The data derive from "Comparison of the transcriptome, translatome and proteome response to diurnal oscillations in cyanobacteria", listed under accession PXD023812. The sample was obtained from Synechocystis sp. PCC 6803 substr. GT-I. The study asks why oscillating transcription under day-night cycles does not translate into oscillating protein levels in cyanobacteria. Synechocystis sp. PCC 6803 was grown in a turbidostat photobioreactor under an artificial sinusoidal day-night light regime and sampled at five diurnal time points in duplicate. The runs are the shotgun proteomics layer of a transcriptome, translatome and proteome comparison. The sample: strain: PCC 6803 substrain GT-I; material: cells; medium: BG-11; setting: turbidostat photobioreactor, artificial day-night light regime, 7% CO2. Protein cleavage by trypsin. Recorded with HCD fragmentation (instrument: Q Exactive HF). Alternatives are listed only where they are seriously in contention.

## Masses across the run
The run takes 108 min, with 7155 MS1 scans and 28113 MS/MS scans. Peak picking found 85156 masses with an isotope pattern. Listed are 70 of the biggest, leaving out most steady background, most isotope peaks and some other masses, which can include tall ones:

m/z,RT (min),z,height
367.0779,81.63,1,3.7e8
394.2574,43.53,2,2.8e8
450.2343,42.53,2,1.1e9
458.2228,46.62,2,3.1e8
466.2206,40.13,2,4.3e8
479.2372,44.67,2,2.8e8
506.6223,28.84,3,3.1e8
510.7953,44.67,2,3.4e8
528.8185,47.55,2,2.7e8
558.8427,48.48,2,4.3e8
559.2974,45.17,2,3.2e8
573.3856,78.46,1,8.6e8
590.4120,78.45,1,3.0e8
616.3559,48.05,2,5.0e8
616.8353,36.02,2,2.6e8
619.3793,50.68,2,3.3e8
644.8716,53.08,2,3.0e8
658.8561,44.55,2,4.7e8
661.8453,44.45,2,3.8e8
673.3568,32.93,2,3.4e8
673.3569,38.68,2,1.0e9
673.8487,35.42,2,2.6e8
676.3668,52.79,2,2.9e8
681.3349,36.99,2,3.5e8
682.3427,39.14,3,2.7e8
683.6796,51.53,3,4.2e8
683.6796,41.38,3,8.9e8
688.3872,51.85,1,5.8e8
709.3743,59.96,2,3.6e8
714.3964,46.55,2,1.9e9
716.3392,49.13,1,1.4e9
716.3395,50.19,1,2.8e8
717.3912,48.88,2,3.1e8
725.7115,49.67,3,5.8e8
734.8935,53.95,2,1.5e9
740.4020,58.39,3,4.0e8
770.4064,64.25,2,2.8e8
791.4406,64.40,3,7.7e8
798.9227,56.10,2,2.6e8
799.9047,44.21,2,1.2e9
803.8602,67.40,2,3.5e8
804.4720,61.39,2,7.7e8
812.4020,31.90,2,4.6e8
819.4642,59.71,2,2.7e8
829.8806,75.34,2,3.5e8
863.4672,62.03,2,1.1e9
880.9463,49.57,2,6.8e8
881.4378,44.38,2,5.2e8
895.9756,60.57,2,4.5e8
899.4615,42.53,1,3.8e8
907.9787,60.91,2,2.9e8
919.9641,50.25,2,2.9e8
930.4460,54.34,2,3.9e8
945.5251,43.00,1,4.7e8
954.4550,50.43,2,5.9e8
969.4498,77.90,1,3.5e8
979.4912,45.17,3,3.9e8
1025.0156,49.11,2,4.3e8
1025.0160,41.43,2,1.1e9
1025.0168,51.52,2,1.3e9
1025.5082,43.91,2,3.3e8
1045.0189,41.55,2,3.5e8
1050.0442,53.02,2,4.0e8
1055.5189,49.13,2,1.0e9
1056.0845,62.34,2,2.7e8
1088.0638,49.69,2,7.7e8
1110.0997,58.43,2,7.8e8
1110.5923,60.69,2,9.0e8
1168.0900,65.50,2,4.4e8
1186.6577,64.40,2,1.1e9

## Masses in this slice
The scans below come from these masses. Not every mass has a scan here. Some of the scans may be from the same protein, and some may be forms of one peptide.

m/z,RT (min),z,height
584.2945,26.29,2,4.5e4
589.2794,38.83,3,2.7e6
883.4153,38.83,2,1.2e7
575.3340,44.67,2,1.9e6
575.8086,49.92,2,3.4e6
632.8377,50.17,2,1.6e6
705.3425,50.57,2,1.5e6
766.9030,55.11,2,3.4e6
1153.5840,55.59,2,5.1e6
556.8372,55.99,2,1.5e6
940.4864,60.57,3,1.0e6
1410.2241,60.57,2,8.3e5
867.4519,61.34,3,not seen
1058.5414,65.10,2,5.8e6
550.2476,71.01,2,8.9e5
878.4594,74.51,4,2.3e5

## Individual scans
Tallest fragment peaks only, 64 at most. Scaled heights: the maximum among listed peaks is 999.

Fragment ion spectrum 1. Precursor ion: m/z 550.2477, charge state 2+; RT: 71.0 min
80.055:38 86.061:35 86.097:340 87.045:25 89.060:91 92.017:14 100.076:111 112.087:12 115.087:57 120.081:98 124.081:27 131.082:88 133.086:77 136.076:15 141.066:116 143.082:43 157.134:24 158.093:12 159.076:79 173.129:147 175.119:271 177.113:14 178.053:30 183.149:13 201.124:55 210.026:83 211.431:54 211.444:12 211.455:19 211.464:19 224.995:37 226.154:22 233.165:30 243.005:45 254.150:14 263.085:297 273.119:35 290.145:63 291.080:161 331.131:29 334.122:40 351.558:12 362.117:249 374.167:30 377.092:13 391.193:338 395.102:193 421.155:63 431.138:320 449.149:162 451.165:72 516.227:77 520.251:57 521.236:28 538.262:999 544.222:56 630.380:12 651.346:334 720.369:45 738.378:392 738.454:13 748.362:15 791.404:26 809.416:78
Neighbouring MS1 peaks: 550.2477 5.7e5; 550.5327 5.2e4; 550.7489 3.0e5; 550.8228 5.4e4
Best candidate: C[Pyro-carbamidomethyl]FASLFTDR
Confidence: 75%
Peak labels: y1 = 175.119; y2 = 290.145; y3 = 391.193; y4 = 538.262; y5 = 651.346; y6 = 738.378; y7 = 809.416; b2 = 291.080; b3 = 362.117; b4 = 449.149; y1-NH3 = 158.093; y2-NH3 = 273.119; y3-NH3 = 374.167; y4-H2O = 520.251; y4-NH3 = 521.236; y6-H2O = 720.369; y7-H2O = 791.404; b4-H2O = 431.138; b5-H2O = 544.222; a2 = 263.085; a3 = 334.122; a4 = 421.155; internal-AS-CO = 131.082; internal-AS-H2O = 141.066; internal-AS = 159.076; internal-SL-CO = 173.129; internal-SL = 201.124; immonium L/I = 86.097; immonium R-NH3 = 112.087; immonium F = 120.081

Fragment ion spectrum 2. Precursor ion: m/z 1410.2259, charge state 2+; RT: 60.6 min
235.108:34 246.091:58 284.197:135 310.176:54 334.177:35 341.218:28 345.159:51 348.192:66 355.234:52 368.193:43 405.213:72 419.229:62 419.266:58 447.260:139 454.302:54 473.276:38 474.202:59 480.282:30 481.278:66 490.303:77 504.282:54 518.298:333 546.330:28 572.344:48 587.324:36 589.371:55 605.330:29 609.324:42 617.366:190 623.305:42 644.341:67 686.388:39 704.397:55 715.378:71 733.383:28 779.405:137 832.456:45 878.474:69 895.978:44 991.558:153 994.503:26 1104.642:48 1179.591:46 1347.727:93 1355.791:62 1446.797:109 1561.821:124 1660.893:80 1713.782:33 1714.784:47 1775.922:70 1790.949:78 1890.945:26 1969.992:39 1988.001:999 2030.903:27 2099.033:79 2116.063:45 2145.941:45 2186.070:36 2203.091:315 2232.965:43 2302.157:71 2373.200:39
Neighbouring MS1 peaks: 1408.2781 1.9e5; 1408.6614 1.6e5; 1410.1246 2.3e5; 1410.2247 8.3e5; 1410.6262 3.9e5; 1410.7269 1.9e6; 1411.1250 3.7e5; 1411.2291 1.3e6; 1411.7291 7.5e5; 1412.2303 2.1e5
Best candidate: AVLYAVSQPDDVDVNEIIVRPTASTF
Confidence: 99%
Peak labels: y6 = 623.305; y7 = 779.405; y8 = 878.474; y9 = 991.558; y10 = 1104.642; y12 = 1347.727; y13 = 1446.797; y14 = 1561.821; y15 = 1660.893; y16 = 1775.922; y17 = 1890.945; y18 = 1988.001; y18^2+ = 994.503; y19 = 2116.063; y20 = 2203.091; y21 = 2302.157; y22 = 2373.200; b3 = 284.197; b4 = 447.260; b5 = 518.298; b6 = 617.366; b7 = 704.397; b8 = 832.456; y18-H2O = 1969.992; y19-NH3 = 2099.033; y20-NH3 = 2186.070; b7-H2O = 686.388; a4 = 419.266; a5 = 490.303; a6 = 589.371; internal-YA = 235.108; internal-YAV = 334.177; internal-LYA = 348.192

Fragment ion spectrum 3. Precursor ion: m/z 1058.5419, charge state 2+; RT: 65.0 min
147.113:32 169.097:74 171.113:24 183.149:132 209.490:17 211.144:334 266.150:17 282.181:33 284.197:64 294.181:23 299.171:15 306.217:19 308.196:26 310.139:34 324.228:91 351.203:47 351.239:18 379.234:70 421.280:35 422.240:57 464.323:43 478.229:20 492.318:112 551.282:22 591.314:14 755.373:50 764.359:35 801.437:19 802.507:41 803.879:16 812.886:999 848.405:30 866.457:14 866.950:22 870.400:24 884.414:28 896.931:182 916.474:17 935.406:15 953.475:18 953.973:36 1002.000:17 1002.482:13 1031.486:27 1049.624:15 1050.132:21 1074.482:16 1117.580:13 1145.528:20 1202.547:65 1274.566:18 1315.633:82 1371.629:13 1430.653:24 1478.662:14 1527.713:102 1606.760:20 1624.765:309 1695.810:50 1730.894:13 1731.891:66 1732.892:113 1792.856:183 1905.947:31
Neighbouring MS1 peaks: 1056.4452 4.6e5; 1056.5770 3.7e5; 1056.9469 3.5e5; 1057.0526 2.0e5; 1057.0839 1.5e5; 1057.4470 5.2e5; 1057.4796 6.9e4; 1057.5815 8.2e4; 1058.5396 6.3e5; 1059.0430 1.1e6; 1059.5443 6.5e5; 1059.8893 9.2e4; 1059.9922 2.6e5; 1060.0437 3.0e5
Best candidate: IPIPAPPDLGNFEGFEAGFK
Confidence: 99%
Peak labels: y1 = 147.113; y2 = 294.181; y3 = 351.203; y4 = 422.240; y5 = 551.282; y7 = 755.373; y8 = 884.414; y9 = 1031.486; y10 = 1145.528; y11 = 1202.547; y12 = 1315.633; y13 = 1430.653; y14 = 1527.713; y14^2+ = 764.359; y15 = 1624.765; y15^2+ = 812.886; y16 = 1695.810; y16^2+ = 848.405; y17 = 1792.856; y17^2+ = 896.931; y18 = 1905.947; y18^2+ = 953.475; y19^2+ = 1002.000; b2 = 211.144; b3 = 324.228; b4 = 421.280; b5 = 492.318; y15-H2O = 1606.760; y15-H2O^2+ = 803.879; b3-H2O = 306.217; a2 = 183.149; a5 = 464.323; internal-PA = 169.097; internal-LG = 171.113; internal-PAP = 266.150; internal-IPA = 282.181; internal-PIP = 308.196; internal-PPD = 310.139; internal-PIPA = 379.234; internal-PAPPD = 478.229; internal-PAPPDL = 591.314; y18^2+ M+1 = 953.973

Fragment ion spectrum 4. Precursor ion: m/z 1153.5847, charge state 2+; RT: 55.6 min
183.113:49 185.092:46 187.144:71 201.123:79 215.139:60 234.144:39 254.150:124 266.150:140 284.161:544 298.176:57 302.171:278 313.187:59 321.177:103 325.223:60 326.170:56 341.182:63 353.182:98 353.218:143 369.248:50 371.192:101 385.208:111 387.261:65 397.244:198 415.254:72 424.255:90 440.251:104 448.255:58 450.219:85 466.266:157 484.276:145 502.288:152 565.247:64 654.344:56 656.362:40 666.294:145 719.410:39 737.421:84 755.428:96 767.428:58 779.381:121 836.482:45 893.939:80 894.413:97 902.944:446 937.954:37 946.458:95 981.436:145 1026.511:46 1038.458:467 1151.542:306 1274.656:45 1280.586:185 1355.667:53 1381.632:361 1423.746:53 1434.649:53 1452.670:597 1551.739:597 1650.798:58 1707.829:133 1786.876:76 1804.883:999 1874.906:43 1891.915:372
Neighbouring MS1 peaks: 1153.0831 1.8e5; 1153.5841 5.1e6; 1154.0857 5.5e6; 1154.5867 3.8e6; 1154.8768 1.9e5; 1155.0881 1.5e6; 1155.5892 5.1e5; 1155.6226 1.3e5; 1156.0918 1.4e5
Best candidate: VTTISPGVVATELGSDITDESSK
Confidence: 99%
Peak labels: y2 = 234.144; y3 = 321.177; y4 = 450.219; y5 = 565.247; y6 = 666.294; y7 = 779.381; y8 = 894.413; y9 = 981.436; y10 = 1038.458; y11 = 1151.542; y12 = 1280.586; y13 = 1381.632; y14 = 1452.670; y15 = 1551.739; y16 = 1650.798; y17 = 1707.829; y18 = 1804.883; y18^2+ = 902.944; y19 = 1891.915; y19^2+ = 946.458; b2 = 201.123; b3 = 302.171; b4 = 415.254; b5 = 502.288; b7 = 656.362; b8 = 755.428; y14-H2O = 1434.649; y18-H2O = 1786.876; y18-H2O^2+ = 893.939; y19-NH3^2+ = 937.954; b2-H2O = 183.113; b3-H2O = 284.161; b4-H2O = 397.244; b5-H2O = 484.276; b8-H2O = 737.421; b9-H2O = 836.482; a4 = 387.261; internal-SP = 185.092; internal-TI-CO = 187.144; internal-TI = 215.139; internal-PGV = 254.150; internal-ISP = 298.176; internal-SPGV = 341.182; internal-PGVV = 353.218; internal-PGVVA = 424.255

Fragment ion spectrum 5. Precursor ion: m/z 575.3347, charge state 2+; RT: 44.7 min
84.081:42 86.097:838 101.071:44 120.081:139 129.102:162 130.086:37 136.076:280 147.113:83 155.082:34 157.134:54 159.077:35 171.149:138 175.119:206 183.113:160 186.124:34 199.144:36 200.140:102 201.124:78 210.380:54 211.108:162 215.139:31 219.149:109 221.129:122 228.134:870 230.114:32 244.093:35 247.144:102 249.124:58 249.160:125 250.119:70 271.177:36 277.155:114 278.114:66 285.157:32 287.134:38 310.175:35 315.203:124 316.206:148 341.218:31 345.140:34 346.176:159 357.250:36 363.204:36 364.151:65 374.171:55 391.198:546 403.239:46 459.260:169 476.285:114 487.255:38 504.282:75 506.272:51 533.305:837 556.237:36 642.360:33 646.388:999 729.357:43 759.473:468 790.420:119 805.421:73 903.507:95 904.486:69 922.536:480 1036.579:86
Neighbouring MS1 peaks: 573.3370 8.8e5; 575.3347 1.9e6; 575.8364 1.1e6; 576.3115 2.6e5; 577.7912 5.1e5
Best candidate: LNYLIGSTLR
Confidence: 99%
Peak labels: y1 = 175.119; y4 = 476.285; y5 = 533.305; y6 = 646.388; y7 = 759.473; y8 = 922.536; y9 = 1036.579; b2 = 228.134; b3 = 391.198; b4 = 504.282; y2-NH3 = 271.177; y4-NH3 = 459.260; b2-NH3 = 211.108; b3-NH3 = 374.171; b4-NH3 = 487.255; a2 = 200.140; a3 = 363.204; internal-TL = 215.139; internal-YL-CO = 249.160; internal-NY-CO = 250.119; internal-YL = 277.155; internal-NY = 278.114; immonium L/I = 86.097; immonium Y = 136.076

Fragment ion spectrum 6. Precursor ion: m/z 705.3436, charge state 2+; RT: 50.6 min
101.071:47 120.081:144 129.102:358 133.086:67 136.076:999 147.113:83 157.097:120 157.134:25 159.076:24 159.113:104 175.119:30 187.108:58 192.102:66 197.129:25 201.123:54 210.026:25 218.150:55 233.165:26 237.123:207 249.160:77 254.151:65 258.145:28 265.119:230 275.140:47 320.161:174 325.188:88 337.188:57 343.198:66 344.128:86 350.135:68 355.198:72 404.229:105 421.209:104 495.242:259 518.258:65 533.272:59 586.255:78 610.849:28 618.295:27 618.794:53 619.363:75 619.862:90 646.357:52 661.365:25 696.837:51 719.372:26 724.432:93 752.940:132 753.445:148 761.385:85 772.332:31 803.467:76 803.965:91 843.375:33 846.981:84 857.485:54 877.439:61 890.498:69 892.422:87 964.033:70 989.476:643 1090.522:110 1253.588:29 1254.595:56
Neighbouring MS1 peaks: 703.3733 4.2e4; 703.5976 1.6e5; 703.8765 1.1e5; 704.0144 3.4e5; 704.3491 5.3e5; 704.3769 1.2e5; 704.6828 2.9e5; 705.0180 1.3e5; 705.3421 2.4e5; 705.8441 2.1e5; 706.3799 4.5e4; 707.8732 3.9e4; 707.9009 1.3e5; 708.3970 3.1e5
Best candidate: GVYTPMDIEWAK
Confidence: 99%
Peak labels: y1 = 147.113; y2 = 218.150; y3 = 404.229; y4 = 533.272; y5 = 646.357; y6 = 761.385; y7 = 892.422; y8 = 989.476; y8^2+ = 495.242; y9 = 1090.522; y10 = 1253.588; b2 = 157.097; b3 = 320.161; b4 = 421.209; b5 = 518.258; y2-NH3 = 201.123; y10-H2O^2+ = 618.295; a2 = 129.102; internal-YT-CO = 237.123; internal-YT = 265.119; internal-PMD = 344.128; internal-PMDIE = 586.255; internal-PMDIEW = 772.332; immonium Y = 136.076

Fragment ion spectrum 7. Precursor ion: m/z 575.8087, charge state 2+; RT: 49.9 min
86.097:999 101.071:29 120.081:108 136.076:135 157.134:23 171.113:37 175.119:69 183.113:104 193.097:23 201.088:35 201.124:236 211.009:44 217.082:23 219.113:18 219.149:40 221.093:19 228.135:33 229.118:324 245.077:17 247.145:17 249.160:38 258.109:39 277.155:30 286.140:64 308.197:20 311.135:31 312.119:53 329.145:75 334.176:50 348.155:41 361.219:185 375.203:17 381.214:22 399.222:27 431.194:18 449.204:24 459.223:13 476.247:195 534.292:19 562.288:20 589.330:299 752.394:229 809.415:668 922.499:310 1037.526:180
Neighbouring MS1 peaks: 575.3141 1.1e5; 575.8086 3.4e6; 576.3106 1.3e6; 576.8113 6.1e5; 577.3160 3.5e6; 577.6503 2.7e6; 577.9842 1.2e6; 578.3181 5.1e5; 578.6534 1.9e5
Best candidate: LDLGYLDSVR
Confidence: 99%
Peak labels: y1 = 175.119; y3 = 361.219; y4 = 476.247; y5 = 589.330; y6 = 752.394; y7 = 809.415; y8 = 922.499; y9 = 1037.526; b2 = 229.118; b4 = 399.222; b5 = 562.288; y4-NH3 = 459.223; b4-H2O = 381.214; a2 = 201.124; a5 = 534.292; internal-LG = 171.113; internal-GY-CO = 193.097; internal-GY = 221.093; internal-YL-CO = 249.160; internal-YL = 277.155; internal-DLG = 286.140; internal-LGY = 334.176; internal-DLGY = 449.204; immonium L/I = 86.097; immonium Y = 136.076

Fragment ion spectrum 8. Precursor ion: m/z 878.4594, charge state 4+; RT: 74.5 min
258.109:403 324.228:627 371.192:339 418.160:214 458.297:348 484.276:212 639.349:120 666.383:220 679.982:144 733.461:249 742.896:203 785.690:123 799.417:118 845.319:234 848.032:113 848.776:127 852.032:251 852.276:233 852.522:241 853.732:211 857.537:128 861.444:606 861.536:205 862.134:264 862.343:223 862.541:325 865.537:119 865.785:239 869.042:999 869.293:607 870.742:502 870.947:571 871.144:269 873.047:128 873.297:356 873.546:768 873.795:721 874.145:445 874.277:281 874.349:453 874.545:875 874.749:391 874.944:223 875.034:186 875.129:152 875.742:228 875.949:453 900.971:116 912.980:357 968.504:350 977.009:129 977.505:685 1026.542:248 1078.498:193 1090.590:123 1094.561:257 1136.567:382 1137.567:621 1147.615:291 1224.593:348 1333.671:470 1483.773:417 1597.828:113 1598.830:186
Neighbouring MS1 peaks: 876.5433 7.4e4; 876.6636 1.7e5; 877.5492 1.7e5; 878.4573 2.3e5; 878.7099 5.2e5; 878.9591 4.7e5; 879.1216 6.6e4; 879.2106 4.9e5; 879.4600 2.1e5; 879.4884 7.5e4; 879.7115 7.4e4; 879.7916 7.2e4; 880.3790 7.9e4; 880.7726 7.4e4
Best candidate: N[Deamidated]AALITAAYGLGENVVQGAVNPDEYFVFKPTLK
Confidence: 85%
Peak labels: y4 = 458.297; y6 = 733.461; y12 = 1483.773; y13 = 1597.828; y13^2+ = 799.417; y16^2+ = 912.980; y17^2+ = 977.009; y18^2+ = 1026.542; b3 = 258.109; b4 = 371.192; b5 = 484.276; y15-NH3^2+ = 875.949; y17-NH3^2+ = 968.504; y13 M+1 = 1598.830

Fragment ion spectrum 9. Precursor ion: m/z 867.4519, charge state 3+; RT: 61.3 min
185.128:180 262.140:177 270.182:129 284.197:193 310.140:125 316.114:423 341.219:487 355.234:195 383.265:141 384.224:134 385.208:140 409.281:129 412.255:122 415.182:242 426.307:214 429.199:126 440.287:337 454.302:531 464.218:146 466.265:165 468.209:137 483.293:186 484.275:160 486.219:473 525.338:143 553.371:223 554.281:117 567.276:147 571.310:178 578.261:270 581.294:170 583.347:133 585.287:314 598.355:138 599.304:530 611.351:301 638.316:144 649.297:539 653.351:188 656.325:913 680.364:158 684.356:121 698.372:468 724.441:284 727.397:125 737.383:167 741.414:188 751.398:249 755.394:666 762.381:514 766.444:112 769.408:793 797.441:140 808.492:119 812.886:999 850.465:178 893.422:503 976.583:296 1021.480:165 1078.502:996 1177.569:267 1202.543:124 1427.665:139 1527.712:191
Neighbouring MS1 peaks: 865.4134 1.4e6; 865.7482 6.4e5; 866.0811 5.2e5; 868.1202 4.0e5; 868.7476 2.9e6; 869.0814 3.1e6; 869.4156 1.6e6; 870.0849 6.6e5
Relative to scan 3, the neutral mass is about 484.26 Da heavier. Shared peaks include scan 3's y11, y14 and y15^2+. Shifted by that mass: scan 3's b3 to 808.492 (b8 here), b5 to 976.583 (b10 here).
Best candidate: ELGGKIPIPAPPDLGNFEGFEAGFK
Confidence: 60%
Peak labels: y11 = 1202.543; y14 = 1527.712; y15^2+ = 812.886; b6 = 598.355; b8 = 808.492; b10 = 976.583

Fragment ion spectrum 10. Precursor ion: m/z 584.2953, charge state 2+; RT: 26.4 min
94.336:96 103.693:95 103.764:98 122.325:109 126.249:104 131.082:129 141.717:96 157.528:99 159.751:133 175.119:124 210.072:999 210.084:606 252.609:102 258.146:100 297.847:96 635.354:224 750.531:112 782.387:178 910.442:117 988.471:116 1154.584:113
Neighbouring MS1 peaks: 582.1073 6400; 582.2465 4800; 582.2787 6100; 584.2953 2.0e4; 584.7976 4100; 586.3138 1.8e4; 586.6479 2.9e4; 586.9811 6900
Best candidate: SAVQM[Oxidation]PVTYR
Confidence: 90%
Peak labels: y1 = 175.119; y5 = 635.354; y6 = 782.387; y7 = 910.442; b3 = 258.146; a2 = 131.082

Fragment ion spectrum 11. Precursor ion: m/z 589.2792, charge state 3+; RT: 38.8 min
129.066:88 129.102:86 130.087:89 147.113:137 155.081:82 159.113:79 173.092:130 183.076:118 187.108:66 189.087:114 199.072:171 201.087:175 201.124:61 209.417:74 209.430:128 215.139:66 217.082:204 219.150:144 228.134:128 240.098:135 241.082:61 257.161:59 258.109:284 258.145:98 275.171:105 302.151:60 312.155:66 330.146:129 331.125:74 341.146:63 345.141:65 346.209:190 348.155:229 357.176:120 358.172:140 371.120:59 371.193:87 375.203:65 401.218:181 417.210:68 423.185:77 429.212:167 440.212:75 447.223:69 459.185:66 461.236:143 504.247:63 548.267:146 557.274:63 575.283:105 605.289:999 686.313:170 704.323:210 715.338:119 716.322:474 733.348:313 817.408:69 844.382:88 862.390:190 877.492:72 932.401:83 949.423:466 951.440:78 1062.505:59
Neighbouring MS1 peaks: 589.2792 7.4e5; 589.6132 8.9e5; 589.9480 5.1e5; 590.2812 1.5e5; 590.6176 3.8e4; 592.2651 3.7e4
Best candidate: EAFVQELSEQGSDAQK
Confidence: 99%
Peak labels: y1 = 147.113; y2 = 275.171; y3 = 346.209; y4 = 461.236; y5 = 548.267; y6 = 605.289; y7 = 733.348; y8 = 862.390; y9 = 949.423; y10 = 1062.505; b2 = 201.087; b3 = 348.155; b4 = 447.223; b5 = 575.283; b6 = 704.323; b7 = 817.408; y1-H2O = 129.102; y1-NH3 = 130.087; y2-H2O = 257.161; y2-NH3 = 258.145; y7-H2O = 715.338; y7-NH3 = 716.322; y7-H2O^2+ = 358.172; y8-H2O = 844.382; y8-NH3^2+ = 423.185; y9-NH3 = 932.401; b2-H2O = 183.076; b3-H2O = 330.146; b4-H2O = 429.212; b5-H2O = 557.274; b6-H2O = 686.313; a2 = 173.092; internal-SE-CO = 189.087; internal-SE-H2O = 199.072; internal-LS = 201.124; internal-SE = 217.082; internal-VQ = 228.134; internal-QE-H2O = 240.098; internal-QE = 258.109; internal-GSDA = 331.125; internal-SEQ = 345.141; internal-VQE = 357.176; internal-QEL = 371.193; internal-FVQ = 375.203; internal-FVQE = 504.247

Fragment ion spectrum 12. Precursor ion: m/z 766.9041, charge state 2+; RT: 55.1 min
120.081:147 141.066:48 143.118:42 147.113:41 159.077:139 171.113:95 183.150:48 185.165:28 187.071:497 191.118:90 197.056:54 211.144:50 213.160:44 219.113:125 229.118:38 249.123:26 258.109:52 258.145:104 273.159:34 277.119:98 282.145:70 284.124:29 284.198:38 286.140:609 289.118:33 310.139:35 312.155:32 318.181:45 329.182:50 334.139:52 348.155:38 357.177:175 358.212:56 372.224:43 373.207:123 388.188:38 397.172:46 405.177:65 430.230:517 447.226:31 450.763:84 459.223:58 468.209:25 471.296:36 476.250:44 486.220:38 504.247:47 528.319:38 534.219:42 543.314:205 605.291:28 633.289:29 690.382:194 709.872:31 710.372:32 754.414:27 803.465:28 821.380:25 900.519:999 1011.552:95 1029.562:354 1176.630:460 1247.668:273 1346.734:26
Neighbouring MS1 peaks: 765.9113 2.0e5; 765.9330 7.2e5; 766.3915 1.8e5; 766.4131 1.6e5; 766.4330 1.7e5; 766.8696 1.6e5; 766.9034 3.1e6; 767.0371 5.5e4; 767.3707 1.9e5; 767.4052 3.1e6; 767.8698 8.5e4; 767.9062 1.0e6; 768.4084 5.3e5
Best candidate: GEVAFEPIFIGPEK
Confidence: 99%
Peak labels: y1 = 147.113; y3 = 373.207; y4 = 430.230; y5 = 543.314; y6 = 690.382; y7 = 803.465; y8 = 900.519; y8^2+ = 450.763; y9 = 1029.562; y10 = 1176.630; y11 = 1247.668; y12 = 1346.734; b2 = 187.071; b3 = 286.140; b4 = 357.177; b5 = 504.247; b6 = 633.289; y9-H2O = 1011.552; a2 = 159.077; a3 = 258.145; a4 = 329.182; a5 = 476.250; a6 = 605.291; internal-VA-CO = 143.118; internal-VA = 171.113; internal-PI-CO = 183.150; internal-AF-CO = 191.118; internal-PI = 211.144; internal-AF = 219.113; internal-EV = 229.118; internal-FE-CO = 249.123; internal-FE = 277.119; internal-GPE = 284.124; internal-VAF = 318.181; internal-AFE = 348.155; internal-PIF = 358.212; internal-EVAF = 447.226; internal-PIFI = 471.296; internal-PIFIG = 528.319; immonium F = 120.081

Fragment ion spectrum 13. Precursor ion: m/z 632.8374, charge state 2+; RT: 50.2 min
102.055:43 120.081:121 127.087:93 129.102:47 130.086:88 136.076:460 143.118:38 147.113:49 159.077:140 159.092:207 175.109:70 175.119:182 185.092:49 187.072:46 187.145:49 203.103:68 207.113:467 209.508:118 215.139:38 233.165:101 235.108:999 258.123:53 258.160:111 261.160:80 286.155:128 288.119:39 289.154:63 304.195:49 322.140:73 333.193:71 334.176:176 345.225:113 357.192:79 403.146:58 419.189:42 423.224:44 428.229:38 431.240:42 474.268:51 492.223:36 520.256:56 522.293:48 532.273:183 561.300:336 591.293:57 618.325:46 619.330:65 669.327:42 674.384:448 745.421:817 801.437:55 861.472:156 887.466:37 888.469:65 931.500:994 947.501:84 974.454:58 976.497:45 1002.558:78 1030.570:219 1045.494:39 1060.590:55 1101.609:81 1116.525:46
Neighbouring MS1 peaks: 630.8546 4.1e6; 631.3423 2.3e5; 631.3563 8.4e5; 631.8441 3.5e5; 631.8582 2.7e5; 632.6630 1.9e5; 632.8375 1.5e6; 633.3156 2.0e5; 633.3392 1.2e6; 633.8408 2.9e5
Best candidate: YAVWAISEGLR
Confidence: 99%
Peak labels: y1 = 175.119; y3 = 345.225; y4 = 474.268; y5 = 561.300; y6 = 674.384; y7 = 745.421; y8 = 931.500; y9 = 1030.570; y10 = 1101.609; b2 = 235.108; b3 = 334.176; b4 = 520.256; b5 = 591.293; a2 = 207.113; internal-EG-CO = 159.077; internal-EG = 187.072; internal-WA = 258.123; internal-VW-CO = 258.160; internal-VW = 286.155; internal-AVW = 357.192; internal-AVWA = 428.229; immonium E = 102.055; immonium Y = 136.076; immonium W = 159.092
Probable second peptide in the scan: YASYALIAADNNVLDER (3+, m/z 633.31): b3 = 322.140; y3 = 419.189; y4 = 532.273; b6 = 669.327; y8 = 974.454; y9 = 1045.494; y10 = 1116.525

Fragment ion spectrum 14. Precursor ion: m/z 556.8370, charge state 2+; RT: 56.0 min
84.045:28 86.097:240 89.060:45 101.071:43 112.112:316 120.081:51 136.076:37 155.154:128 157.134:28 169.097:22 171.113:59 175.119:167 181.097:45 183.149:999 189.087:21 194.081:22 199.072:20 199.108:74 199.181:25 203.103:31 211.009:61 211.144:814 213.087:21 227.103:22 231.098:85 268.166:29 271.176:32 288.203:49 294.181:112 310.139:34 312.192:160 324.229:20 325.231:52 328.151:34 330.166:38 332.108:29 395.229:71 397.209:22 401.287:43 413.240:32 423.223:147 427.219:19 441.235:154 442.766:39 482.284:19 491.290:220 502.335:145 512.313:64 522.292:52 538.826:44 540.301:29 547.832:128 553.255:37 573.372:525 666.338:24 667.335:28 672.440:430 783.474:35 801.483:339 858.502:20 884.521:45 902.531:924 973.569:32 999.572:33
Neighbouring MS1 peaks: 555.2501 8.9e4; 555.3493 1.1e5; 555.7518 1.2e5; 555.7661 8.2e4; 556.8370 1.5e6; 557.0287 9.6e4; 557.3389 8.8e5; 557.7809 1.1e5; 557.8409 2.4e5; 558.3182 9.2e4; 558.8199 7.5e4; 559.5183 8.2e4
Best candidate: unassigned

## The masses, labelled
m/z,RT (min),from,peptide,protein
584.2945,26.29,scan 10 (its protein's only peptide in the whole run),SAVQM[Oxidation]PVTYR,Ferredoxin (P73811) (rests on one peptide)
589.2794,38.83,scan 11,EAFVQELSEQGSDAQK,por
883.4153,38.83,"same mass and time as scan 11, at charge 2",EAFVQELSEQGSDAQK,por
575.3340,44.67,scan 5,LNYLIGSTLR,PatA subfamily (P74294)
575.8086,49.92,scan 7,LDLGYLDSVR,por
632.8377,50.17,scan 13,YAVWAISEGLR,Slr0315 protein (Q55922)
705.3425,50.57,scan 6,GVYTPMDIEWAK,ppsA
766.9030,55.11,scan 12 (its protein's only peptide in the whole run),GEVAFEPIFIGPEK,Sll0623 protein (P74577) (rests on one peptide)
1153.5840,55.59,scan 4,VTTISPGVVATELGSDITDESSK,Slr0315 protein (Q55922)
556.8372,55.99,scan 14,not assigned,-
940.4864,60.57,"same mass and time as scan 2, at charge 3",AVLYAVSQPDDVDVNEIIVRPTASTF,Slr0315 protein (Q55922)
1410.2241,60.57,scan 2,AVLYAVSQPDDVDVNEIIVRPTASTF,Slr0315 protein (Q55922)
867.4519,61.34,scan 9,ELGGKIPIPAPPDLGNFEGFEAGFK (uncertain),"por, if the peptide is right"
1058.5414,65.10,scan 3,IPIPAPPDLGNFEGFEAGFK,por
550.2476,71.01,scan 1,C[Pyro-carbamidomethyl]FASLFTDR (uncertain),"ppsA, if the peptide is right"
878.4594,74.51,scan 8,N[Deamidated]AALITAAYGLGENVVQGAVNPDEYFVFKPTLK,ppsA

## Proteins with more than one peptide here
- Scans 2, 4 and 13: 3 peptides of Slr0315 protein (slr0315, Q55922). These scans cover residues 160-170, 178-200 and 219-244 of its 244 residues.
- Scans 3, 7 and 11: 3 peptides of Light-dependent protochlorophyllide reductase (por, Q59987). These scans cover residues 62-71, 157-176 and 292-307 of its 322 residues. Scan 9 may belong here too.
- Scans 6 and 8: 2 peptides of Phosphoenolpyruvate synthase (ppsA, Q55905). These scans cover residues 232-264 and 331-342 of its 818 residues. Scan 1 may belong here too.